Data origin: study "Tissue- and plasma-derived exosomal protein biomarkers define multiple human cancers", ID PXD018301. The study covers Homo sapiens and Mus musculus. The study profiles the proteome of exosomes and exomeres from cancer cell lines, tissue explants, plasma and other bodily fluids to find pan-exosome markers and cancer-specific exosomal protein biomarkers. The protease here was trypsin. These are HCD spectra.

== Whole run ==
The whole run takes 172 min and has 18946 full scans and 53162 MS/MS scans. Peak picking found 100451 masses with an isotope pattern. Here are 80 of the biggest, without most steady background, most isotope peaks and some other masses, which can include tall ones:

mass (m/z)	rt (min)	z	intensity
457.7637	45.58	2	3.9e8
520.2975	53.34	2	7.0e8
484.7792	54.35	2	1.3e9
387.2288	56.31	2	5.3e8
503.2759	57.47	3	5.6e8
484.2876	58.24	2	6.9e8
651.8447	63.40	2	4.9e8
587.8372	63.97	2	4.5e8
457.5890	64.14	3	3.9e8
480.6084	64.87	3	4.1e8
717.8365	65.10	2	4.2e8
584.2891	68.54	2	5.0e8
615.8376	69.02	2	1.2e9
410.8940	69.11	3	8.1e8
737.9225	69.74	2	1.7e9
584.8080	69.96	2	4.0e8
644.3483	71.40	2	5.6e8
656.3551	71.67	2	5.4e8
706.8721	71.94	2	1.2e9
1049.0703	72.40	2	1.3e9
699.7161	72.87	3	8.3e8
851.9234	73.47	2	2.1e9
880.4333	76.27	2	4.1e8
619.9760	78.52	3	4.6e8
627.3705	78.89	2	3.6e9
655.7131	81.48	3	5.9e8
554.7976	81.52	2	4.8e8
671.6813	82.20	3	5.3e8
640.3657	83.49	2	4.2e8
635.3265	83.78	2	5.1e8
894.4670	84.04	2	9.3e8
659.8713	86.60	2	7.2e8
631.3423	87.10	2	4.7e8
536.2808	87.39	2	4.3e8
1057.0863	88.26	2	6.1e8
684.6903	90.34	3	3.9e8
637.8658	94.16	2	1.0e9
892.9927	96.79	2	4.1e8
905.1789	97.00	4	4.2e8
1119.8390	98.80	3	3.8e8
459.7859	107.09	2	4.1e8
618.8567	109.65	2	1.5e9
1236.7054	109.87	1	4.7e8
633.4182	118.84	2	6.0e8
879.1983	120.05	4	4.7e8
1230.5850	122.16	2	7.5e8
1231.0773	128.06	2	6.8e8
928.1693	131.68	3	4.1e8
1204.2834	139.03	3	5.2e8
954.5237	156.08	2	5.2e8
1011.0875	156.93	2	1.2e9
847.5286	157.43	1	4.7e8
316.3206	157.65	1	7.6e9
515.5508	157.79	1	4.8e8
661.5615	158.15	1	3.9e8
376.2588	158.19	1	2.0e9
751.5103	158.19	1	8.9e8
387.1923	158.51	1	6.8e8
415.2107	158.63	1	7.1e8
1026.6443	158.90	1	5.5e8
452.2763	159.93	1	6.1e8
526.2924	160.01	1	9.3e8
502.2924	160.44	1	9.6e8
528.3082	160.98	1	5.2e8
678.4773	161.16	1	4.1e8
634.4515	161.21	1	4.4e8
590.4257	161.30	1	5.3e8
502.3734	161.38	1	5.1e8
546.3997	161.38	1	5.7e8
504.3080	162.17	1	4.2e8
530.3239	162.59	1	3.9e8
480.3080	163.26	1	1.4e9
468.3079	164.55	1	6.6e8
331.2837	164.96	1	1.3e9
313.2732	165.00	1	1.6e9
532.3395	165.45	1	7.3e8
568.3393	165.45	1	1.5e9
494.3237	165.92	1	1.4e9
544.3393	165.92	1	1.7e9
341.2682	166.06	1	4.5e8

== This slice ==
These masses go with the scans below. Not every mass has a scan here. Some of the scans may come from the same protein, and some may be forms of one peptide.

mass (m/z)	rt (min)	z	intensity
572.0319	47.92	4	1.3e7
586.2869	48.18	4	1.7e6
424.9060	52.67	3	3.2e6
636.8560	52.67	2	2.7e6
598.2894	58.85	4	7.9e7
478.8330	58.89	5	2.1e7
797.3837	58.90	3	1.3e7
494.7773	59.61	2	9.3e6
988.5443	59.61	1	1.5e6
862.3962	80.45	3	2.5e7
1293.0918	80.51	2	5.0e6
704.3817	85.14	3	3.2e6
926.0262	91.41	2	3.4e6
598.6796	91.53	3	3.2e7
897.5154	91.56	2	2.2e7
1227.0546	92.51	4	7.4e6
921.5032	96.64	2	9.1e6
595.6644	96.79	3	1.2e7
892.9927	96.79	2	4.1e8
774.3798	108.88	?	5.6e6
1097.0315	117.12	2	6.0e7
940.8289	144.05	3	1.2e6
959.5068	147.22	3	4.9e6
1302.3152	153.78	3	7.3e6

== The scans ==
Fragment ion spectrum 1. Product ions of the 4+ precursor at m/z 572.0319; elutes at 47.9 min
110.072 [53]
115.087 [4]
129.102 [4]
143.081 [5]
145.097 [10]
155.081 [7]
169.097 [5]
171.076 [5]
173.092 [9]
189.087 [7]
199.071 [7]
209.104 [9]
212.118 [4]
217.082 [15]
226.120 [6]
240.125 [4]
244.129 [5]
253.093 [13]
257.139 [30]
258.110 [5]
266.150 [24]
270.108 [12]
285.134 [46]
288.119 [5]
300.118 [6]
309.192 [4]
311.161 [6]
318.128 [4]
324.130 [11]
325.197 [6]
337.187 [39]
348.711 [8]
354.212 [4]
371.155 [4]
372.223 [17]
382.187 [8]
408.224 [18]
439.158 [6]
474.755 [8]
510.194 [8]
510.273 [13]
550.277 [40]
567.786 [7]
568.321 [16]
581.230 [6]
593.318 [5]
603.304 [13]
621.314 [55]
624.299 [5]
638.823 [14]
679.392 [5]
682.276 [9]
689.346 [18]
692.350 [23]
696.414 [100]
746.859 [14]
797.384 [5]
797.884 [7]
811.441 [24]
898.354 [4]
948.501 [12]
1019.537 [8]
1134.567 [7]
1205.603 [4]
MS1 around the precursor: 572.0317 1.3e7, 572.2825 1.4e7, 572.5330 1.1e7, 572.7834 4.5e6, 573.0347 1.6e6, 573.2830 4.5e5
Match: HFPPAAATDTAADAHDPARPGAK
Probability correct: 0.99
Peak identities:
110.072 [53] immonium H
115.087 [4] AA-CO internal
129.102 [4] y1-H2O
143.081 [5] AA internal
145.097 [10] AT-CO internal
155.081 [7] PG internal
169.097 [5] PA internal
171.076 [5] n/a
173.092 [9] AT internal
189.087 [7] TD-CO internal
199.071 [7] TD-H2O internal
209.104 [9] AH internal
212.118 [4] n/a
217.082 [15] TD internal
226.120 [6] PGA internal
240.125 [4] b4(2+)
244.129 [5] AAT internal
253.093 [13] HD internal
257.139 [30] a2
258.110 [5] AAD internal
266.150 [24] PPA internal
270.108 [12] ATD-H2O internal
285.134 [46] b2
288.119 [5] ATD internal
300.118 [6] TDT-H2O internal
309.192 [4] n/a
311.161 [6] b6(2+)
318.128 [4] TDT internal
324.130 [11] DAH internal
325.197 [6] PAR internal
337.187 [39] PPAA internal
348.711 [8] y7(2+)
354.212 [4] y4-H2O
371.155 [4] n/a
372.223 [17] y4
382.187 [8] b3
408.224 [18] PPAAA internal
439.158 [6] DAHD internal
474.755 [8] y9(2+)
510.194 [8] n/a
510.273 [13] y10(2+)
550.277 [40] b5
567.786 [7] y11(2+)
568.321 [16] n/a
581.230 [6] n/a
593.318 [5] a6
603.304 [13] y12(2+)
621.314 [55] b6
624.299 [5] n/a
638.823 [14] y13(2+)
679.392 [5] y7-NH3
682.276 [9] n/a
689.346 [18] y14(2+)
692.350 [23] b7
696.414 [100] y7
746.859 [14] y15(2+)
797.384 [5] y16(2+)
797.884 [7] y16(2+) isotope
811.441 [24] y8
898.354 [4] n/a
948.501 [12] y9
1019.537 [8] y10
1134.567 [7] y11
1205.603 [4] y12

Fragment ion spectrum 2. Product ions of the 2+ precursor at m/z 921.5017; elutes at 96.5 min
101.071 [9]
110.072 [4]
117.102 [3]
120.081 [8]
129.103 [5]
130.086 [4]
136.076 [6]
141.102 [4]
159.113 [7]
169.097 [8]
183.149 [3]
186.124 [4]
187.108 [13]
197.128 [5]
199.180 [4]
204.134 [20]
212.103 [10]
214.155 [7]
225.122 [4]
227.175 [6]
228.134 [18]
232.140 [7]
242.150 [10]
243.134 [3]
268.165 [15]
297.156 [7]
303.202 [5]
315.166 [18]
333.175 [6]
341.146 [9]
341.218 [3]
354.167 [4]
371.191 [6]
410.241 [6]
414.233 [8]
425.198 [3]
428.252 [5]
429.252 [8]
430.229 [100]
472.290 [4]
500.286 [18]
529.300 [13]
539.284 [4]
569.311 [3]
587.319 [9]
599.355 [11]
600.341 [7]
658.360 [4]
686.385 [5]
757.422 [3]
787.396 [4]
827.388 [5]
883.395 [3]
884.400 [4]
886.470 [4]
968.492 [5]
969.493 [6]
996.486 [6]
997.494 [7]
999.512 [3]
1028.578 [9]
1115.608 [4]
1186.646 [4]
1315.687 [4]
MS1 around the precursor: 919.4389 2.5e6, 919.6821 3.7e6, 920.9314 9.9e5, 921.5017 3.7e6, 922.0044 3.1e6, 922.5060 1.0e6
Match: VSVQLEASPAFLAVPEK[+57.0215]
Probability correct: 0.50
Other candidates: VSVQLEASPAFLAVPE[+57.0215]K [0.25]; another sequence or form [0.25]
Too few site-determining ions to place the modification firmly.
Peak identities for the first candidate:
101.071 [9] immonium Q
110.072 [4] n/a
117.102 [3] n/a
120.081 [8] immonium F
129.103 [5] n/a
130.086 [4] n/a
136.076 [6] n/a
141.102 [4] n/a
159.113 [7] a2
169.097 [8] b2-H2O
183.149 [3] n/a
186.124 [4] y1-H2O
187.108 [13] b2
197.128 [5] VP internal
199.180 [4] n/a
204.134 [20] y1
212.103 [10] n/a
214.155 [7] QL-CO internal
225.122 [4] LE-H2O internal
227.175 [6] n/a
228.134 [18] VQ internal
232.140 [7] n/a
242.150 [10] QL internal
243.134 [3] LE internal
268.165 [15] b3-H2O
297.156 [7] n/a
303.202 [5] n/a
315.166 [18] y2-H2O
333.175 [6] y2
341.146 [9] n/a
341.218 [3] VQL internal
354.167 [4] n/a
371.191 [6] QLE internal
410.241 [6] n/a
414.233 [8] b4
425.198 [3] n/a
428.252 [5] SVQL internal
429.252 [8] PAFL internal
430.229 [100] y3
472.290 [4] n/a
500.286 [18] PAFLA internal
529.300 [13] y4
539.284 [4] n/a
569.311 [3] n/a
587.319 [9] n/a
599.355 [11] PAFLAV internal
600.341 [7] y5
658.360 [4] n/a
686.385 [5] n/a
757.422 [3] n/a
787.396 [4] n/a
827.388 [5] n/a
883.395 [3] n/a
884.400 [4] n/a
886.470 [4] n/a
968.492 [5] n/a
969.493 [6] n/a
996.486 [6] n/a
997.494 [7] n/a
999.512 [3] n/a
1028.578 [9] y9
1115.608 [4] y10
1186.646 [4] y11
1315.687 [4] y12

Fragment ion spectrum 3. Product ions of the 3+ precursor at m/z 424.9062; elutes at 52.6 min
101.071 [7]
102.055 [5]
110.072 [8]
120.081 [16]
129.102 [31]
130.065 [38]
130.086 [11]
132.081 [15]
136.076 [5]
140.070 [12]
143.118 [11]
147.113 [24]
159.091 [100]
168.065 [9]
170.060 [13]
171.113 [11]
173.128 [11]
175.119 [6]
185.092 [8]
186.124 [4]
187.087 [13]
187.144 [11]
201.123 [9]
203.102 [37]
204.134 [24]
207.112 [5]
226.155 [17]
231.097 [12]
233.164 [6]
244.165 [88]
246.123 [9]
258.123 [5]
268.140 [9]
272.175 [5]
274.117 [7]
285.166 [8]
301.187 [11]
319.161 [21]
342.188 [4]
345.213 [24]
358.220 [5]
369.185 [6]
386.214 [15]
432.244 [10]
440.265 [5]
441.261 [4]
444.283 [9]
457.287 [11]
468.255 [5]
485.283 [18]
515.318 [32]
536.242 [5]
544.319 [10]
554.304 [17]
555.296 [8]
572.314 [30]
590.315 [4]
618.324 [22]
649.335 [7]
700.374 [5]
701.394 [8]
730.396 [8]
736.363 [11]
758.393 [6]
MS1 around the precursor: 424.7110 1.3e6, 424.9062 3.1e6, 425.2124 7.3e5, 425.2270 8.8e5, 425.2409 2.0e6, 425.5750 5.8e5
Match: RQTVSWAVTPK
Probability correct: 0.99
Peak identities:
101.071 [7] immonium Q
102.055 [5] n/a
110.072 [8] n/a
120.081 [16] n/a
129.102 [31] y1-H2O
130.065 [38] n/a
130.086 [11] y1-NH3
132.081 [15] n/a
136.076 [5] n/a
140.070 [12] n/a
143.118 [11] AV-CO internal
147.113 [24] y1
159.091 [100] immonium W
168.065 [9] n/a
170.060 [13] n/a
171.113 [11] AV internal
173.128 [11] TV-CO internal
175.119 [6] n/a
185.092 [8] n/a
186.124 [4] n/a
187.087 [13] n/a
187.144 [11] n/a
201.123 [9] TV internal
203.102 [37] n/a
204.134 [24] n/a
207.112 [5] n/a
226.155 [17] y2-H2O
231.097 [12] n/a
233.164 [6] n/a
244.165 [88] y2
246.123 [9] SW-CO internal
258.123 [5] WA internal
268.140 [9] b2-NH3
272.175 [5] n/a
274.117 [7] SW internal
285.166 [8] b2
301.187 [11] n/a
319.161 [21] n/a
342.188 [4] n/a
345.213 [24] y3
358.220 [5] a3
369.185 [6] b3-NH3
386.214 [15] b3
432.244 [10] n/a
440.265 [5] n/a
441.261 [4] n/a
444.283 [9] y4
457.287 [11] a4
468.255 [5] b4-NH3
485.283 [18] b4
515.318 [32] y5
536.242 [5] n/a
544.319 [10] a5
554.304 [17] b5-H2O
555.296 [8] n/a
572.314 [30] b5
590.315 [4] n/a
618.324 [22] n/a
649.335 [7] n/a
700.374 [5] n/a
701.394 [8] y6
730.396 [8] a6
736.363 [11] n/a
758.393 [6] b6

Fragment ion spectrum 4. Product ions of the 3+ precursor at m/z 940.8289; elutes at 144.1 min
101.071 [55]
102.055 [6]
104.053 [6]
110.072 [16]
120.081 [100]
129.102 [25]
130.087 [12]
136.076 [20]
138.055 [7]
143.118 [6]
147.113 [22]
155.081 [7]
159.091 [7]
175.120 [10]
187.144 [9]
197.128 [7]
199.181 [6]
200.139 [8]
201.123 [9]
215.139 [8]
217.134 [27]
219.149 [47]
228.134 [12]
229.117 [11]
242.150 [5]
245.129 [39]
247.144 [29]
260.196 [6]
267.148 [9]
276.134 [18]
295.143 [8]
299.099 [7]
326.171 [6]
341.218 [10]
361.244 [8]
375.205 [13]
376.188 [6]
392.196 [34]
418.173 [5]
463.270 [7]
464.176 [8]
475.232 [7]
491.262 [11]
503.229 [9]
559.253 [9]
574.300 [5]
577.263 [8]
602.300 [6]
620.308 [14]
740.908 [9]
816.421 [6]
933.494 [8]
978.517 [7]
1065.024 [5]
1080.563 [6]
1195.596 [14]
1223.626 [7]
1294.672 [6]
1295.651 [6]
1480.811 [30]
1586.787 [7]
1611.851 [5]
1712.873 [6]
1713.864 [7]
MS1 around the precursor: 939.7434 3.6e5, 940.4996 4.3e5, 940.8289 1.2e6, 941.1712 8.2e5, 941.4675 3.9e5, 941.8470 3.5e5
Match: VFQPFFVELTMPYSVIRGEAFTLK at M+1
Probability correct: 0.35
Other candidates: VFQ[+0.9840]PFFVELTMPYSVIRGEAFTLK [0.30]; another sequence or form [0.35]
The extra dalton could be deamidation or an isotope peak.
Peak identities for the first candidate:
101.071 [55] immonium Q
102.055 [6] immonium E
104.053 [6] immonium M
110.072 [16] n/a
120.081 [100] immonium F
129.102 [25] y1-H2O
130.087 [12] y1-NH3
136.076 [20] immonium Y
138.055 [7] n/a
143.118 [6] n/a
147.113 [22] y1
155.081 [7] n/a
159.091 [7] n/a
175.120 [10] n/a
187.144 [9] n/a
197.128 [7] n/a
199.181 [6] n/a
200.139 [8] n/a
201.123 [9] n/a
215.139 [8] n/a
217.134 [27] n/a
219.149 [47] a2
228.134 [12] n/a
229.117 [11] n/a
242.150 [5] n/a
245.129 [39] n/a
247.144 [29] b2
260.196 [6] y2
267.148 [9] n/a
276.134 [18] n/a
295.143 [8] n/a
299.099 [7] n/a
326.171 [6] n/a
341.218 [10] n/a
361.244 [8] y3
375.205 [13] b3
376.188 [6] FVE internal
392.196 [34] PFF internal
418.173 [5] n/a
463.270 [7] n/a
464.176 [8] n/a
475.232 [7] n/a
491.262 [11] PFFV internal
503.229 [9] n/a
559.253 [9] n/a
574.300 [5] n/a
577.263 [8] n/a
602.300 [6] b5-NH3
620.308 [14] PFFVE internal
740.908 [9] y13(2+)
816.421 [6] n/a
933.494 [8] n/a
978.517 [7] n/a
1065.024 [5] n/a
1080.563 [6] n/a
1195.596 [14] n/a
1223.626 [7] n/a
1294.672 [6] n/a
1295.651 [6] n/a
1480.811 [30] y13
1586.787 [7] n/a
1611.851 [5] y14
1712.873 [6] n/a
1713.864 [7] n/a

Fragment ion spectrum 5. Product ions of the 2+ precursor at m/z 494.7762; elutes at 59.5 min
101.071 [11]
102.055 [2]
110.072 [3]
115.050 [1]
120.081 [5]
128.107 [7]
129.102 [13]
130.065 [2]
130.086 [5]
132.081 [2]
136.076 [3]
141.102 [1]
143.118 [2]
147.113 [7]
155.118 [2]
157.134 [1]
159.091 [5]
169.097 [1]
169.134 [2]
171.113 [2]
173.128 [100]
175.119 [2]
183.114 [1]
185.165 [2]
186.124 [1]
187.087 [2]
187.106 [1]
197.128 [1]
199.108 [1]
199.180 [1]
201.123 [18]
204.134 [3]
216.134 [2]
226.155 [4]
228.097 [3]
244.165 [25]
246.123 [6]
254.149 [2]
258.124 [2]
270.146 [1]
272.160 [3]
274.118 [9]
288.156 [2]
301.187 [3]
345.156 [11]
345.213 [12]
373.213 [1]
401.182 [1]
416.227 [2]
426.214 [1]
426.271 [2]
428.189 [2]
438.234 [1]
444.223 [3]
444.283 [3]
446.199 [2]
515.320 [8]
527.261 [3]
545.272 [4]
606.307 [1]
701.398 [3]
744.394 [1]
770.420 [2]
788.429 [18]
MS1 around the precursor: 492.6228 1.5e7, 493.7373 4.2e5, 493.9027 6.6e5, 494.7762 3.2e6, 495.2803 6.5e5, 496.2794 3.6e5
Compared with scan 3, the neutral mass is about 284.16 Da lighter. Recurring here: that scan's y1, y2, y3, y4, y5 and y6. Moved by the same mass: scan 3's b4 to 201.12 (b2 here), b5 to 288.16 (b3 here).
Match: TVSWAVTPK
Probability correct: 0.99
Peak identities:
101.071 [11] n/a
102.055 [2] n/a
110.072 [3] n/a
115.050 [1] n/a
120.081 [5] n/a
128.107 [7] n/a
129.102 [13] y1-H2O
130.065 [2] n/a
130.086 [5] y1-NH3
132.081 [2] n/a
136.076 [3] n/a
141.102 [1] n/a
143.118 [2] AV-CO internal
147.113 [7] y1
155.118 [2] n/a
157.134 [1] n/a
159.091 [5] immonium W
169.097 [1] VS-H2O internal
169.134 [2] n/a
171.113 [2] AV internal
173.128 [100] a2
175.119 [2] n/a
183.114 [1] b2-H2O
185.165 [2] n/a
186.124 [1] n/a
187.087 [2] n/a
187.106 [1] VS internal
197.128 [1] n/a
199.108 [1] TP internal
199.180 [1] n/a
201.123 [18] b2
204.134 [3] n/a
216.134 [2] n/a
226.155 [4] y2-H2O
228.097 [3] n/a
244.165 [25] y2
246.123 [6] SW-CO internal
254.149 [2] AVT-H2O internal
258.124 [2] WA internal
270.146 [1] b3-H2O
272.160 [3] AVT internal
274.118 [9] SW internal
288.156 [2] b3
301.187 [3] n/a
345.156 [11] SWA internal
345.213 [12] y3
373.213 [1] n/a
401.182 [1] n/a
416.227 [2] n/a
426.214 [1] n/a
426.271 [2] y4-H2O
428.189 [2] n/a
438.234 [1] n/a
444.223 [3] VSWA internal
444.283 [3] y4
446.199 [2] n/a
515.320 [8] y5
527.261 [3] b5-H2O
545.272 [4] b5
606.307 [1] n/a
701.398 [3] y6
744.394 [1] n/a
770.420 [2] y7-H2O
788.429 [18] y7

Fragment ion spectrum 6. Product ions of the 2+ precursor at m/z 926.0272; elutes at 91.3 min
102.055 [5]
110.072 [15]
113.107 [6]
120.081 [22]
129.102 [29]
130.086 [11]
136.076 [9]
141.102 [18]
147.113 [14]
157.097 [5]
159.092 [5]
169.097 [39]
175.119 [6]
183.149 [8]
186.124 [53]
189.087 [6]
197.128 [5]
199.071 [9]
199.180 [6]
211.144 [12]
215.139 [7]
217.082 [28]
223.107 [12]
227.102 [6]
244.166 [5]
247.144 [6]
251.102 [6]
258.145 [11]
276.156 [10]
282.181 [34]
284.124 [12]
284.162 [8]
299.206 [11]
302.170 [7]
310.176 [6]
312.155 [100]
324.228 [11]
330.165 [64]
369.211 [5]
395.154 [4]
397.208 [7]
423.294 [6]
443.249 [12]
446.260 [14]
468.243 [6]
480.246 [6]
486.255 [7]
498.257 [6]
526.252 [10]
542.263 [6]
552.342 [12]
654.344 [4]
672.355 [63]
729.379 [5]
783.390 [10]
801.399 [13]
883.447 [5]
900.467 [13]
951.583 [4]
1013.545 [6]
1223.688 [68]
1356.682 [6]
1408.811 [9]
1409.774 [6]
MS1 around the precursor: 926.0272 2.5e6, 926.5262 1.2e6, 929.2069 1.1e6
Match: DTIIK[+57.0215]PLLVEPEGLEK
Probability correct: 0.90
Peak identities:
102.055 [5] immonium E
110.072 [15] n/a
113.107 [6] n/a
120.081 [22] n/a
129.102 [29] y1-H2O
130.086 [11] y1-NH3
136.076 [9] n/a
141.102 [18] n/a
147.113 [14] y1
157.097 [5] n/a
159.092 [5] n/a
169.097 [39] n/a
175.119 [6] n/a
183.149 [8] PL-CO internal
186.124 [53] n/a
189.087 [6] a2
197.128 [5] TI-H2O internal
199.071 [9] b2-H2O
199.180 [6] n/a
211.144 [12] PL internal
215.139 [7] TI internal
217.082 [28] b2
223.107 [12] n/a
227.102 [6] EP internal
244.166 [5] n/a
247.144 [6] n/a
251.102 [6] n/a
258.145 [11] y2-H2O
276.156 [10] y2
282.181 [34] n/a
284.124 [12] PEG internal
284.162 [8] n/a
299.206 [11] IK[+57.0215] internal
302.170 [7] a3
310.176 [6] n/a
312.155 [100] b3-H2O
324.228 [11] PLL internal
330.165 [64] b3
369.211 [5] n/a
395.154 [4] n/a
397.208 [7] PEGL internal
423.294 [6] PLLV internal
443.249 [12] b4
446.260 [14] y4
468.243 [6] n/a
480.246 [6] n/a
486.255 [7] n/a
498.257 [6] n/a
526.252 [10] PEGLE internal
542.263 [6] n/a
552.342 [12] PLLVE internal
654.344 [4] y6-H2O
672.355 [63] y6
729.379 [5] n/a
783.390 [10] y7-H2O
801.399 [13] y7
883.447 [5] y8-NH3
900.467 [13] y8
951.583 [4] b8
1013.545 [6] y9
1223.688 [68] y11
1356.682 [6] n/a
1408.811 [9] y12
1409.774 [6] n/a

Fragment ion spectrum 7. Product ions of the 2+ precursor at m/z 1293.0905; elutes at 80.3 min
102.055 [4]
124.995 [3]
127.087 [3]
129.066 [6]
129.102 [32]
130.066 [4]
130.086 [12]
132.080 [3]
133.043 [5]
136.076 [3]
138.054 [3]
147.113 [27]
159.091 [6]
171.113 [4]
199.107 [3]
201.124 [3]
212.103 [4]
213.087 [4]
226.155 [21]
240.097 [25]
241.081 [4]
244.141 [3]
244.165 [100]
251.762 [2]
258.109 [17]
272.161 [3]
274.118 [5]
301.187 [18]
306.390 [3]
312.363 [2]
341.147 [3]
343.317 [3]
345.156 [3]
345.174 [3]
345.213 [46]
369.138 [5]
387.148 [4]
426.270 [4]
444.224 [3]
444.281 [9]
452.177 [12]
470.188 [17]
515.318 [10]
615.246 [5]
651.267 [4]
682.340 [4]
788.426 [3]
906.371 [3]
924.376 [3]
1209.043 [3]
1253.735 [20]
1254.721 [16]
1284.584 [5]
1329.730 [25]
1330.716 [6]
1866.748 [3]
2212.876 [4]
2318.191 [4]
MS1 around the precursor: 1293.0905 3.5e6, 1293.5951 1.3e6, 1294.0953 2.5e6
Relative to scan 3, the neutral mass is about 1312.47 Da heavier. The peaks in common include scan 3's y1, y2, y3, y4 and y5.
Match: EQETYC[+57.0215]IC[+57.0215]GN[+0.9840]GRQTVSWAVTPK
Probability correct: 0.85
Other candidates: another sequence or form [0.15]
Peak identities:
102.055 [4] a1
124.995 [3] n/a
127.087 [3] n/a
129.066 [6] n/a
129.102 [32] y1-H2O
130.066 [4] n/a
130.086 [12] y1-NH3
132.080 [3] n/a
133.043 [5] immonium C(cam)
136.076 [3] immonium Y
138.054 [3] n/a
147.113 [27] y1
159.091 [6] immonium W
171.113 [4] AV internal
199.107 [3] TP internal
201.124 [3] TV internal
212.103 [4] n/a
213.087 [4] n/a
226.155 [21] y2-H2O
240.097 [25] b2-H2O
241.081 [4] b2-NH3
244.141 [3] n/a
244.165 [100] y2
251.762 [2] n/a
258.109 [17] b2
272.161 [3] AVT internal
274.118 [5] SW internal
301.187 [18] n/a
306.390 [3] n/a
312.363 [2] n/a
341.147 [3] n/a
343.317 [3] n/a
345.156 [3] SWA internal
345.174 [3] n/a
345.213 [46] y3
369.138 [5] b3-H2O
387.148 [4] b3
426.270 [4] y4-H2O
444.224 [3] VSWA internal
444.281 [9] y4
452.177 [12] n/a
470.188 [17] b4-H2O
515.318 [10] y5
615.246 [5] n/a
651.267 [4] b5
682.340 [4] n/a
788.426 [3] y7
906.371 [3] b7-H2O
924.376 [3] b7
1209.043 [3] n/a
1253.735 [20] n/a
1254.721 [16] n/a
1284.584 [5] prec-NH3(2+)
1329.730 [25] y12
1330.716 [6] n/a
1866.748 [3] n/a
2212.876 [4] n/a
2318.191 [4] n/a

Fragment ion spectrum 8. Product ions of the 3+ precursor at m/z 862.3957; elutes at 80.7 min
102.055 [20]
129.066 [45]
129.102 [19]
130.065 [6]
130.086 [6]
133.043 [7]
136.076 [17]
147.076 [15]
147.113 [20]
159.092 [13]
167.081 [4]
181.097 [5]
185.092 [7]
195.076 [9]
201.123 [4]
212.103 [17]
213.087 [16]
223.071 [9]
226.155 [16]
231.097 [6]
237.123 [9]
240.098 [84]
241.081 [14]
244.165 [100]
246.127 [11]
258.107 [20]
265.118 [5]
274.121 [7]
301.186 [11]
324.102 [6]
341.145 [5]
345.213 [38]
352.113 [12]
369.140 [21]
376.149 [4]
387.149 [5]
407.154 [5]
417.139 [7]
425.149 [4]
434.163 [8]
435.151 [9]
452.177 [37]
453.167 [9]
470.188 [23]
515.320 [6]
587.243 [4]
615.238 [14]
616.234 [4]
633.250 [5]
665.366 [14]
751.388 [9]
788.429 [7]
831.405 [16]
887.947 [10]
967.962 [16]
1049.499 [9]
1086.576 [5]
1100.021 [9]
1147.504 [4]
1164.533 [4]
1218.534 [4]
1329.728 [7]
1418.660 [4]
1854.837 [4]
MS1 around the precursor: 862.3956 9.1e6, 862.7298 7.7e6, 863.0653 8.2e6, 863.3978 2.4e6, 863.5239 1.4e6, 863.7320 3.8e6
The same neutral mass as scan 7, at another charge and at about the same time. The peaks in common include scan 7's b2, b3, y1, y2, y3, y5, y7 and y12.
Match: EQETYC[+57.0215]IC[+57.0215]GN[+0.9840]GRQTVSWAVTPK
Probability correct: 0.98
Peak identities:
102.055 [20] a1
129.066 [45] n/a
129.102 [19] y1-H2O
130.065 [6] n/a
130.086 [6] y1-NH3
133.043 [7] immonium C(cam)
136.076 [17] immonium Y
147.076 [15] n/a
147.113 [20] y1
159.092 [13] immonium W
167.081 [4] n/a
181.097 [5] n/a
185.092 [7] n/a
195.076 [9] n/a
201.123 [4] TV internal
212.103 [17] n/a
213.087 [16] ET-H2O internal
223.071 [9] n/a
226.155 [16] y2-H2O
231.097 [6] ET internal
237.123 [9] TY-CO internal
240.098 [84] b2-H2O
241.081 [14] b2-NH3
244.165 [100] y2
246.127 [11] C[+57.0215]I-CO internal
258.107 [20] b2
265.118 [5] TY internal
274.121 [7] C[+57.0215]I internal
301.186 [11] n/a
324.102 [6] YC[+57.0215] internal
341.145 [5] n/a
345.213 [38] y3
352.113 [12] n/a
369.140 [21] b3-H2O
376.149 [4] n/a
387.149 [5] b3
407.154 [5] n/a
417.139 [7] n/a
425.149 [4] TYC[+57.0215] internal
434.163 [8] n/a
435.151 [9] n/a
452.177 [37] n/a
453.167 [9] n/a
470.188 [23] b4-H2O
515.320 [6] y5
587.243 [4] n/a
615.238 [14] n/a
616.234 [4] n/a
633.250 [5] b5-H2O
665.366 [14] y12(2+)
751.388 [9] y14(2+)
788.429 [7] y7
831.405 [16] y15(2+)
887.947 [10] y16(2+)
967.962 [16] y17(2+)
1049.499 [9] y18(2+)
1086.576 [5] n/a
1100.021 [9] y19(2+)
1147.504 [4] n/a
1164.533 [4] y20(2+)
1218.534 [4] n/a
1329.728 [7] y12
1418.660 [4] n/a
1854.837 [4] n/a

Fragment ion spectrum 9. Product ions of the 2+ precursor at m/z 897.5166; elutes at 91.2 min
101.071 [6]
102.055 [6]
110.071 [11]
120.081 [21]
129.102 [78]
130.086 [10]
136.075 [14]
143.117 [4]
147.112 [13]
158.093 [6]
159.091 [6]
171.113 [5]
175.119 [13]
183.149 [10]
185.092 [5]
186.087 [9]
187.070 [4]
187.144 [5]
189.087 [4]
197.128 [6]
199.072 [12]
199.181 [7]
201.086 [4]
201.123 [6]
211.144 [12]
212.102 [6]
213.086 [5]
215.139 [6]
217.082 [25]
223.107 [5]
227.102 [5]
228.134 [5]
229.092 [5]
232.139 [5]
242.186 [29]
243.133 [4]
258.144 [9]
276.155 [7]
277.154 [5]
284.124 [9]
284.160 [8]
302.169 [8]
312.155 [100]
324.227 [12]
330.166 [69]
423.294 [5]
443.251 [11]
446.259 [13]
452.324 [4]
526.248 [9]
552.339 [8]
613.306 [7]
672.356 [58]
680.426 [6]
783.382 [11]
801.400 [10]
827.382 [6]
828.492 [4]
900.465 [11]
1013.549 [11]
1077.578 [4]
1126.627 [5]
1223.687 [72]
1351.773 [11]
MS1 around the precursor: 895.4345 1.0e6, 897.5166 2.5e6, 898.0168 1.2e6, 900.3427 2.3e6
Relative to scan 6, this peptide measures about 57.02 Da lighter. The peaks in common include scan 6's y1, y2, y4, y6, y7, y8, y9 and y11. Shifted by that mass: scan 6's y12 to 1351.77.
Match: DTIIKPLLVEPEGLEK
Probability correct: 0.99
Peak identities:
101.071 [6] n/a
102.055 [6] immonium E
110.071 [11] n/a
120.081 [21] n/a
129.102 [78] y1-H2O
130.086 [10] y1-NH3
136.075 [14] n/a
143.117 [4] GL-CO internal
147.112 [13] y1
158.093 [6] n/a
159.091 [6] n/a
171.113 [5] GL internal
175.119 [13] n/a
183.149 [10] PL-CO internal
185.092 [5] n/a
186.087 [9] n/a
187.070 [4] EG internal
187.144 [5] TI-CO internal
189.087 [4] a2
197.128 [6] TI-H2O internal
199.072 [12] b2-H2O
199.181 [7] n/a
201.086 [4] n/a
201.123 [6] n/a
211.144 [12] PL internal
212.102 [6] n/a
213.086 [5] n/a
215.139 [6] TI internal
217.082 [25] b2
223.107 [5] n/a
227.102 [5] EP internal
228.134 [5] n/a
229.092 [5] n/a
232.139 [5] n/a
242.186 [29] IK internal
243.133 [4] LE internal
258.144 [9] y2-H2O
276.155 [7] y2
277.154 [5] n/a
284.124 [9] PEG internal
284.160 [8] n/a
302.169 [8] a3
312.155 [100] b3-H2O
324.227 [12] PLL internal
330.166 [69] b3
423.294 [5] PLLV internal
443.251 [11] b4
446.259 [13] y4
452.324 [4] IIKP internal
526.248 [9] PEGLE internal
552.339 [8] PLLVE internal
613.306 [7] n/a
672.356 [58] y6
680.426 [6] n/a
783.382 [11] y7-H2O
801.400 [10] y7
827.382 [6] n/a
828.492 [4] n/a
900.465 [11] y8
1013.549 [11] y9
1077.578 [4] n/a
1126.627 [5] y10
1223.687 [72] y11
1351.773 [11] y12

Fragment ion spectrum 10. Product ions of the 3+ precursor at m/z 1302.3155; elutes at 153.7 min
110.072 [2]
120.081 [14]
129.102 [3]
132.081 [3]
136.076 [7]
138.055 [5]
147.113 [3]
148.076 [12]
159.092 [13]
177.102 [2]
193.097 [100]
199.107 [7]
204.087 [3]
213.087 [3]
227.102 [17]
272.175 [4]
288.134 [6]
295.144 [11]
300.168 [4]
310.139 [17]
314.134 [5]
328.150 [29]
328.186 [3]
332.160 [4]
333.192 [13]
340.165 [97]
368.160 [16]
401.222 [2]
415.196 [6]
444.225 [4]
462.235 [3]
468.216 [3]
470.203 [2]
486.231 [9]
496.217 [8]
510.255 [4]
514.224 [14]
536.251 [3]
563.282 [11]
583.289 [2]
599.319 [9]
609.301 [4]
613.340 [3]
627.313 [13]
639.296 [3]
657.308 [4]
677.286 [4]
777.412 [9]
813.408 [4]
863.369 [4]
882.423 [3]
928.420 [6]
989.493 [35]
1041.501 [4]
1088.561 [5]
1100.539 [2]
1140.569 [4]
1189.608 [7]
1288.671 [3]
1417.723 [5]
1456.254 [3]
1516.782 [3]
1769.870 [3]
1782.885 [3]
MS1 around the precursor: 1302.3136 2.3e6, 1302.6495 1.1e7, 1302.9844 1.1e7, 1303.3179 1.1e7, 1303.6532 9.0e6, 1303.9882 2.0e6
Match: [+57.0215]-YFPETWIWDLVVVSSSGVHEVEVTVPDTITEWK
Probability correct: 0.35
Other candidates: another sequence or form [0.65]
Peak identities:
110.072 [2] immonium H
120.081 [14] immonium F
129.102 [3] y1-H2O
132.081 [3] n/a
136.076 [7] immonium Y
138.055 [5] n/a
147.113 [3] y1
148.076 [12] n/a
159.092 [13] immonium W
177.102 [2] n/a
193.097 [100] a1
199.107 [7] PE-CO internal
204.087 [3] n/a
213.087 [3] PD internal
227.102 [17] PE internal
272.175 [4] WI-CO internal
288.134 [6] TW internal
295.144 [11] n/a
300.168 [4] WI internal
310.139 [17] PET-H2O internal
314.134 [5] PDT internal
328.150 [29] PET internal
328.186 [3] DLV internal
332.160 [4] n/a
333.192 [13] y2
340.165 [97] a2
368.160 [16] b2
401.222 [2] n/a
415.196 [6] IWD internal
444.225 [4] y3-H2O
462.235 [3] y3
468.216 [3] n/a
470.203 [2] n/a
486.231 [9] n/a
496.217 [8] n/a
510.255 [4] n/a
514.224 [14] n/a
536.251 [3] n/a
563.282 [11] y4
583.289 [2] n/a
599.319 [9] n/a
609.301 [4] n/a
613.340 [3] n/a
627.313 [13] PETWI internal
639.296 [3] n/a
657.308 [4] PDTITE internal
677.286 [4] b5-H2O
777.412 [9] y6
813.408 [4] n/a
863.369 [4] b6-H2O
882.423 [3] n/a
928.420 [6] n/a
989.493 [35] y8
1041.501 [4] n/a
1088.561 [5] y9
1100.539 [2] y20(2+)
1140.569 [4] n/a
1189.608 [7] y10
1288.671 [3] y11
1417.723 [5] y12
1456.254 [3] n/a
1516.782 [3] y13
1769.870 [3] n/a
1782.885 [3] y15

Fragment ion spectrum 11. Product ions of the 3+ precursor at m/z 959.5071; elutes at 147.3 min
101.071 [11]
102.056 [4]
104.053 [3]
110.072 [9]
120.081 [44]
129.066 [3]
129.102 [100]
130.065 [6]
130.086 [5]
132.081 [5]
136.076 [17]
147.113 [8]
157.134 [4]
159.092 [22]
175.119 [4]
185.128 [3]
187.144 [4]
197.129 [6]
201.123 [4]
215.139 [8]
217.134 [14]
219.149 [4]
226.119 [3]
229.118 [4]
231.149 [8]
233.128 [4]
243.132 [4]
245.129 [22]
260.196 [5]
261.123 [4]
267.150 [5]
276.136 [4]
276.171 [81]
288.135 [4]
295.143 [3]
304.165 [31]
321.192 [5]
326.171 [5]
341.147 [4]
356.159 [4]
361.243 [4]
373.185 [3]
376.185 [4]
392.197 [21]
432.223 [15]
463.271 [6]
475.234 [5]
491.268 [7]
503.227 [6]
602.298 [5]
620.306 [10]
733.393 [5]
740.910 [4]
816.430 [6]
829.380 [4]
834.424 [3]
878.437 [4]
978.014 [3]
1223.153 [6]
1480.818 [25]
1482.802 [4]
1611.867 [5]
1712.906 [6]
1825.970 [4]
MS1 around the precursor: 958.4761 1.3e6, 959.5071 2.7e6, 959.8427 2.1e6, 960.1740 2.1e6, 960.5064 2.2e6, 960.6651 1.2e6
Match: [+57.0215]-VFQPFFVELTMPYSVIRGEAFTLK
Probability correct: 0.35
Other candidates: another sequence or form [0.65]
Peak identities:
101.071 [11] immonium Q
102.056 [4] immonium E
104.053 [3] immonium M
110.072 [9] n/a
120.081 [44] immonium F
129.066 [3] n/a
129.102 [100] a1
130.065 [6] n/a
130.086 [5] y1-NH3
132.081 [5] n/a
136.076 [17] immonium Y
147.113 [8] y1
157.134 [4] n/a
159.092 [22] n/a
175.119 [4] n/a
185.128 [3] n/a
187.144 [4] LT-CO internal
197.129 [6] LT-H2O internal
201.123 [4] VE-CO internal
215.139 [8] LT internal
217.134 [14] PF-CO internal
219.149 [4] n/a
226.119 [3] QP internal
229.118 [4] VE internal
231.149 [8] n/a
233.128 [4] PY-CO internal
243.132 [4] EL internal
245.129 [22] PF internal
260.196 [5] y2
261.123 [4] PY internal
267.150 [5] FF-CO internal
276.136 [4] FQ internal
276.171 [81] a2
288.135 [4] n/a
295.143 [3] FF internal
304.165 [31] b2
321.192 [5] n/a
326.171 [5] n/a
341.147 [4] n/a
356.159 [4] n/a
361.243 [4] y3
373.185 [3] FQP internal
376.185 [4] FVE internal
392.197 [21] PFF internal
432.223 [15] b3
463.271 [6] n/a
475.234 [5] n/a
491.268 [7] PFFV internal
503.227 [6] n/a
602.298 [5] n/a
620.306 [10] PFFVE internal
733.393 [5] PFFVEL internal
740.910 [4] y13(2+)
816.430 [6] n/a
829.380 [4] n/a
834.424 [3] n/a
878.437 [4] n/a
978.014 [3] y17(2+)
1223.153 [6] y21(2+)
1480.818 [25] y13
1482.802 [4] n/a
1611.867 [5] y14
1712.906 [6] y15
1825.970 [4] y16

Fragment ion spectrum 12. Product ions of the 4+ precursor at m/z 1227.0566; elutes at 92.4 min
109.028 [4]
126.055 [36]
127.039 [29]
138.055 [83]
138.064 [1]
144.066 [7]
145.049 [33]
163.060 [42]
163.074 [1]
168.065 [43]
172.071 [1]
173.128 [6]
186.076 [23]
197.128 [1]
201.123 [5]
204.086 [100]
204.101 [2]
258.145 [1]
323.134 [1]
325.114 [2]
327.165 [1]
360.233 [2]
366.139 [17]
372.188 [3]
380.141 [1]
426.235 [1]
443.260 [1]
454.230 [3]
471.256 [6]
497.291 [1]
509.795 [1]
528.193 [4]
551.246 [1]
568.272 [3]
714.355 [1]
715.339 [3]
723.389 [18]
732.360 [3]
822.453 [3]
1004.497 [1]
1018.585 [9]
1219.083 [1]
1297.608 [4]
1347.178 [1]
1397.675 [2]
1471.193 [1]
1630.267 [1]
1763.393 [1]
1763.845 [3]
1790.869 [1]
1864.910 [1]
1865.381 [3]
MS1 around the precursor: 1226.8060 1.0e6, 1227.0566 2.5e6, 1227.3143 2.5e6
Match: SLGNVN[+1378.4757]FTVSAEAVESQELC[+57.0215]GSEVPVVPEHGRK at M+1
Probability correct: 0.90
Peak identities:
109.028 [4] n/a
126.055 [36] n/a
127.039 [29] n/a
138.055 [83] HexNAc fragment oxonium
138.064 [1] n/a
144.066 [7] HexNAc fragment oxonium
145.049 [33] n/a
163.060 [42] n/a
163.074 [1] n/a
168.065 [43] HexNAc-2H2O oxonium
172.071 [1] GN internal
173.128 [6] a2
186.076 [23] HexNAc-H2O oxonium
197.128 [1] VP internal
201.123 [5] b2
204.086 [100] HexNAc oxonium
204.101 [2] n/a
258.145 [1] b3
323.134 [1] n/a
325.114 [2] n/a
327.165 [1] n/a
360.233 [2] y3
366.139 [17] HexHexNAc oxonium
372.188 [3] b4
380.141 [1] n/a
426.235 [1] n/a
443.260 [1] a5
454.230 [3] b5-NH3
471.256 [6] b5
497.291 [1] y4
509.795 [1] y9(2+)
528.193 [4] Hex2HexNAc oxonium
551.246 [1] n/a
568.272 [3] b6-NH3
714.355 [1] b7-H2O
715.339 [3] b7-NH3
723.389 [18] y6
732.360 [3] b7
822.453 [3] y7
1004.497 [1] y18(2+)
1018.585 [9] y9
1219.083 [1] n/a
1297.608 [4] y24(2+)
1347.178 [1] y25(2+)
1397.675 [2] y26(2+)
1471.193 [1] y27(2+)
1630.267 [1] n/a
1763.393 [1] Y0(2+)
1763.845 [3] n/a
1790.869 [1] n/a
1864.910 [1] Y1(2+)
1865.381 [3] n/a

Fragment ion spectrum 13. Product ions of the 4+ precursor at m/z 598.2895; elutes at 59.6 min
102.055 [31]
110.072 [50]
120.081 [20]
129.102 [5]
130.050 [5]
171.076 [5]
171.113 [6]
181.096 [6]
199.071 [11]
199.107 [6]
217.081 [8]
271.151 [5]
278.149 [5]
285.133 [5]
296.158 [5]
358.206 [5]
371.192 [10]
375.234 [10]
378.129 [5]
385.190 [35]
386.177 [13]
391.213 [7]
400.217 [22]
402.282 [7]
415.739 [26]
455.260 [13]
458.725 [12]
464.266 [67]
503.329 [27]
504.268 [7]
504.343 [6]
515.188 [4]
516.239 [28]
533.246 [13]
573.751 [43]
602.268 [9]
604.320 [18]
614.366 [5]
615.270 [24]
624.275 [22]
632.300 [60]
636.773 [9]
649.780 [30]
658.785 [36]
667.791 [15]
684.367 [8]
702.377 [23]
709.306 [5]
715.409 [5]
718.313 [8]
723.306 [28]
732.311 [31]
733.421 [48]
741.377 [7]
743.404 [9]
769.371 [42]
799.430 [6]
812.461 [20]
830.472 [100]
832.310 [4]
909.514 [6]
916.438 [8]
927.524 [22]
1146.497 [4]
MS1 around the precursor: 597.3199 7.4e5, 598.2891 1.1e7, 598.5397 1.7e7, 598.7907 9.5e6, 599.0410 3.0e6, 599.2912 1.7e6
Match: NRDFVHFDDTSEPPTETVRK
Probability correct: 0.99
Peak identities:
102.055 [31] immonium E
110.072 [50] immonium H
120.081 [20] immonium F
129.102 [5] y1-H2O
130.050 [5] n/a
171.076 [5] n/a
171.113 [6] PT-CO internal
181.096 [6] PT-H2O internal
199.071 [11] DT-H2O internal
199.107 [6] PT internal
217.081 [8] DT internal
271.151 [5] b2
278.149 [5] PPT-H2O internal
285.133 [5] HF internal
296.158 [5] PPT internal
358.206 [5] y6-H2O(2+)
371.192 [10] n/a
375.234 [10] n/a
378.129 [5] FDD internal
385.190 [35] b6(2+)
386.177 [13] b3
391.213 [7] n/a
400.217 [22] n/a
402.282 [7] y3
415.739 [26] y7(2+)
455.260 [13] y8-H2O(2+)
458.725 [12] b7(2+)
464.266 [67] y8(2+)
503.329 [27] y4
504.268 [7] n/a
504.343 [6] n/a
515.188 [4] HFDD internal
516.239 [28] b8(2+)
533.246 [13] b4
573.751 [43] b9(2+)
602.268 [9] n/a
604.320 [18] n/a
614.366 [5] y5-H2O
615.270 [24] b10-H2O(2+)
624.275 [22] b10(2+)
632.300 [60] n/a
636.773 [9] n/a
649.780 [30] n/a
658.785 [36] b11-H2O(2+)
667.791 [15] b11(2+)
684.367 [8] PTETVR internal
702.377 [23] n/a
709.306 [5] n/a
715.409 [5] y6-H2O
718.313 [8] n/a
723.306 [28] b12-H2O(2+)
732.311 [31] b12(2+)
733.421 [48] y6
741.377 [7] a6
743.404 [9] n/a
769.371 [42] b6
799.430 [6] n/a
812.461 [20] y7-H2O
830.472 [100] y7
832.310 [4] n/a
909.514 [6] y8-H2O
916.438 [8] b7
927.524 [22] y8
1146.497 [4] b9

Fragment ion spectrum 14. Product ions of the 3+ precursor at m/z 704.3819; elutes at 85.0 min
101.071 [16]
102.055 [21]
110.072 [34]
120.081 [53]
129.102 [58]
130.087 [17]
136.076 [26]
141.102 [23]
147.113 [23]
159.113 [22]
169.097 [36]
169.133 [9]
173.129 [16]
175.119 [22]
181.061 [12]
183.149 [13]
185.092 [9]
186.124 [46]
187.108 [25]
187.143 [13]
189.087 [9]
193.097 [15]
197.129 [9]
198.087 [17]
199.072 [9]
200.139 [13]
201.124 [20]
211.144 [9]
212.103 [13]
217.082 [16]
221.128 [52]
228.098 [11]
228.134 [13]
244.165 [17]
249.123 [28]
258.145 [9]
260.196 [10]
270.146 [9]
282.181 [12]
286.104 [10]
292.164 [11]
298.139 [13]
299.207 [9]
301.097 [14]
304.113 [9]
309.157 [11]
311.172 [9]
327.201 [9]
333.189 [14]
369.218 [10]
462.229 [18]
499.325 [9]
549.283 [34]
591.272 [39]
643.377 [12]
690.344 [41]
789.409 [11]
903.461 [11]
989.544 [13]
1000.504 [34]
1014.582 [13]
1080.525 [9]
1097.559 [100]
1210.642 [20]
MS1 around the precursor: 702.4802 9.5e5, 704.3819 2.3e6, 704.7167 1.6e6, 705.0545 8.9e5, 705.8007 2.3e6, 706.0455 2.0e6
Match: VSESLSLK[+57.0215]LPPNVVEESAR
Probability correct: 0.50
Other candidates: another sequence or form [0.50]
Peak identities:
101.071 [16] n/a
102.055 [21] immonium E
110.072 [34] n/a
120.081 [53] n/a
129.102 [58] n/a
130.087 [17] n/a
136.076 [26] n/a
141.102 [23] n/a
147.113 [23] n/a
159.113 [22] a2
169.097 [36] b2-H2O
169.133 [9] n/a
173.129 [16] n/a
175.119 [22] y1
181.061 [12] n/a
183.149 [13] n/a
185.092 [9] n/a
186.124 [46] n/a
187.108 [25] b2
187.143 [13] n/a
189.087 [9] n/a
193.097 [15] n/a
197.129 [9] n/a
198.087 [17] n/a
199.072 [9] n/a
200.139 [13] n/a
201.124 [20] n/a
211.144 [9] n/a
212.103 [13] n/a
217.082 [16] n/a
221.128 [52] n/a
228.098 [11] n/a
228.134 [13] n/a
244.165 [17] n/a
249.123 [28] n/a
258.145 [9] n/a
260.196 [10] n/a
270.146 [9] n/a
282.181 [12] n/a
286.104 [10] SES-H2O internal
292.164 [11] n/a
298.139 [13] b3-H2O
299.207 [9] n/a
301.097 [14] n/a
304.113 [9] SES internal
309.157 [11] PPN internal
311.172 [9] PNV internal
327.201 [9] n/a
333.189 [14] y3
369.218 [10] n/a
462.229 [18] y4
499.325 [9] LSLK[+57.0215] internal
549.283 [34] y10(2+)
591.272 [39] y5
643.377 [12] n/a
690.344 [41] y6
789.409 [11] y7
903.461 [11] y8
989.544 [13] n/a
1000.504 [34] y9
1014.582 [13] b9
1080.525 [9] y10-NH3
1097.559 [100] y10
1210.642 [20] y11

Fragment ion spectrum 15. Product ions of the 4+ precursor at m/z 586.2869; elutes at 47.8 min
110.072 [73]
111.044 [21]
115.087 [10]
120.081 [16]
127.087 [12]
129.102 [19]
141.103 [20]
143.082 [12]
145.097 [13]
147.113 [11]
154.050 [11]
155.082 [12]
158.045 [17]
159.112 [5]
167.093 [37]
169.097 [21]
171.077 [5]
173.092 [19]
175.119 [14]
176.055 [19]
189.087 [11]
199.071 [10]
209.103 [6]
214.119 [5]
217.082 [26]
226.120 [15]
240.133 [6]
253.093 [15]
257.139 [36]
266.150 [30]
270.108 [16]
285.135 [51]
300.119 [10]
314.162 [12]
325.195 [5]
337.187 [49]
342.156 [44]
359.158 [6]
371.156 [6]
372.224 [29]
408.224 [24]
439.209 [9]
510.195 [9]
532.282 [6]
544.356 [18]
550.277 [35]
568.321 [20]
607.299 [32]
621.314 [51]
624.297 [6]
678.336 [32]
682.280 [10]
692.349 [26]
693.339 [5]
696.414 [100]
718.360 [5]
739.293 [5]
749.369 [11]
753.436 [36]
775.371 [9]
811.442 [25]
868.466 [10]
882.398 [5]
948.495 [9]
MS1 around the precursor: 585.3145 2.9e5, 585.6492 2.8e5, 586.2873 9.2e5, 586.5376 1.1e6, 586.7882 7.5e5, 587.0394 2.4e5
Match: no confident match

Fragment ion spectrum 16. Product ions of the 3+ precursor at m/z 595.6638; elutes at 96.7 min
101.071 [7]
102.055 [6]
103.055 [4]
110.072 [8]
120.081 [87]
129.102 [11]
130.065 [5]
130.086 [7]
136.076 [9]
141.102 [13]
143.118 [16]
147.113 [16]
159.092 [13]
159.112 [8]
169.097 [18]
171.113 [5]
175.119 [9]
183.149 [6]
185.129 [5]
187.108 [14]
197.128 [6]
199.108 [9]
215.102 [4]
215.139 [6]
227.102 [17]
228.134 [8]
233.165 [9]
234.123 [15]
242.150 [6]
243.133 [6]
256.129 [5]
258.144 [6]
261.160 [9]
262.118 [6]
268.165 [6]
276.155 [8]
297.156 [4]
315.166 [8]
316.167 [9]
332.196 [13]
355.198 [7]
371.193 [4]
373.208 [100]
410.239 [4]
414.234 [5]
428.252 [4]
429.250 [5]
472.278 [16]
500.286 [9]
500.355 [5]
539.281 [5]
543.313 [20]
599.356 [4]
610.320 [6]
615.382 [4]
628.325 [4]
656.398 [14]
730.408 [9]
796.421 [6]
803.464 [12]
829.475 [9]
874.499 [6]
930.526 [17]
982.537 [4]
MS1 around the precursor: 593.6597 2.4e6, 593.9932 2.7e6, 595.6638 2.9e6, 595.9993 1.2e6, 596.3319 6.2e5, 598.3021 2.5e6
Match: VSVQLEASPAFLAVPEK
Probability correct: 0.99
Peak identities:
101.071 [7] immonium Q
102.055 [6] immonium E
103.055 [4] n/a
110.072 [8] n/a
120.081 [87] immonium F
129.102 [11] y1-H2O
130.065 [5] n/a
130.086 [7] y1-NH3
136.076 [9] n/a
141.102 [13] n/a
143.118 [16] AV-CO internal
147.113 [16] y1
159.092 [13] n/a
159.112 [8] a2
169.097 [18] b2-H2O
171.113 [5] AV internal
175.119 [9] n/a
183.149 [6] n/a
185.129 [5] LA internal
187.108 [14] b2
197.128 [6] VP internal
199.108 [9] PE-CO internal
215.102 [4] n/a
215.139 [6] LE-CO internal
227.102 [17] PE internal
228.134 [8] VQ internal
233.165 [9] FL-CO internal
234.123 [15] n/a
242.150 [6] QL internal
243.133 [6] LE internal
256.129 [5] ASP internal
258.144 [6] y2-H2O
261.160 [9] FL internal
262.118 [6] n/a
268.165 [6] b3-H2O
276.155 [8] y2
297.156 [4] SVQ-H2O internal
315.166 [8] SVQ internal
316.167 [9] PAF internal
332.196 [13] AFL internal
355.198 [7] y3-H2O
371.193 [4] QLE internal
373.208 [100] y3
410.239 [4] n/a
414.234 [5] b4
428.252 [4] SVQL internal
429.250 [5] PAFL internal
472.278 [16] y4
500.286 [9] PAFLA internal
500.355 [5] n/a
539.281 [5] n/a
543.313 [20] y5
599.356 [4] PAFLAV internal
610.320 [6] n/a
615.382 [4] n/a
628.325 [4] n/a
656.398 [14] y6
730.408 [9] n/a
796.421 [6] b8-H2O
803.464 [12] y7
829.475 [9] n/a
874.499 [6] y8
930.526 [17] n/a
982.537 [4] n/a

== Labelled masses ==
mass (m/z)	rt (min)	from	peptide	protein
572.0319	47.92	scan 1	HFPPAAATDTAADAHDPARPGAK	A2M of Bos taurus, a contaminant
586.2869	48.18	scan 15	unknown	-
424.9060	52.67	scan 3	RQTVSWAVTPK	A2M of Bos taurus, a contaminant
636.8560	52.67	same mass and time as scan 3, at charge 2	RQTVSWAVTPK	A2M of Bos taurus, a contaminant
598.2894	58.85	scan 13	NRDFVHFDDTSEPPTETVRK	A2M of Bos taurus, a contaminant
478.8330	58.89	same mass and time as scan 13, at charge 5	NRDFVHFDDTSEPPTETVRK	A2M of Bos taurus, a contaminant
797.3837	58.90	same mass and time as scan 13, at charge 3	NRDFVHFDDTSEPPTETVRK	A2M of Bos taurus, a contaminant
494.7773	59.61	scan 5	TVSWAVTPK	A2M of Bos taurus (or a close relative), a contaminant
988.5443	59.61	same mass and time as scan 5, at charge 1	TVSWAVTPK	A2M of Bos taurus (or a close relative), a contaminant
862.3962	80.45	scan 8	EQETYC[+57.0215]IC[+57.0215]GN[+0.9840]GRQTVSWAVTPK	A2M of Bos taurus, a contaminant
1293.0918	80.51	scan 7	EQETYC[+57.0215]IC[+57.0215]GN[+0.9840]GRQTVSWAVTPK	A2M of Bos taurus, a contaminant
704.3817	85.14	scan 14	VSESLSLK[+57.0215]LPPNVVEESAR (uncertain)	A2M of Bos taurus, a contaminant, if the peptide is right
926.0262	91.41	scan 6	DTIIK[+57.0215]PLLVEPEGLEK	A2M of Bos taurus, a contaminant
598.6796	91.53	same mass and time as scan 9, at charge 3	DTIIKPLLVEPEGLEK	A2M of Bos taurus, a contaminant
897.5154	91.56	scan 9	DTIIKPLLVEPEGLEK	A2M of Bos taurus, a contaminant
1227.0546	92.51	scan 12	SLGNVN[+1378.4757]FTVSAEAVESQELC[+57.0215]GSEVPVVPEHGRK at M+1	A2M of Bos taurus, a contaminant
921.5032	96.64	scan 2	VSVQLEASPAFLAVPEK[+57.0215] (uncertain)	A2M of Bos taurus, a contaminant, if the peptide is right
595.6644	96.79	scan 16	VSVQLEASPAFLAVPEK	A2M of Bos taurus, a contaminant
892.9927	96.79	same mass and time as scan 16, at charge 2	VSVQLEASPAFLAVPEK	A2M of Bos taurus, a contaminant
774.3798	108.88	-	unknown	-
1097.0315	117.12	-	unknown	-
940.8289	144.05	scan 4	VFQPFFVELTMPYSVIRGEAFTLK at M+1 (only a guess)	A2M of Bos taurus, a contaminant, if the peptide is right
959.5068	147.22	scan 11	[+57.0215]-VFQPFFVELTMPYSVIRGEAFTLK (only a guess)	A2M of Bos taurus, a contaminant, if the peptide is right
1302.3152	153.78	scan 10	[+57.0215]-YFPETWIWDLVVVSSSGVHEVEVTVPDTITEWK (only a guess)	A2M of Bos taurus, a contaminant, if the peptide is right

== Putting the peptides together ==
- Scans 1, 3, 5, 6, 7, 8, 9, 12, 13 and 16: 8 peptides of Alpha-2-macroglobulin (A2M, Q7SIH1, Bos taurus), a common contaminant. These scans cover residues 716-735, 826-913 and 941-963 of its 1510 residues. 1 of the peptides could also come from a close relative. Scans 2, 4, 10, 11 and 14 may belong here too.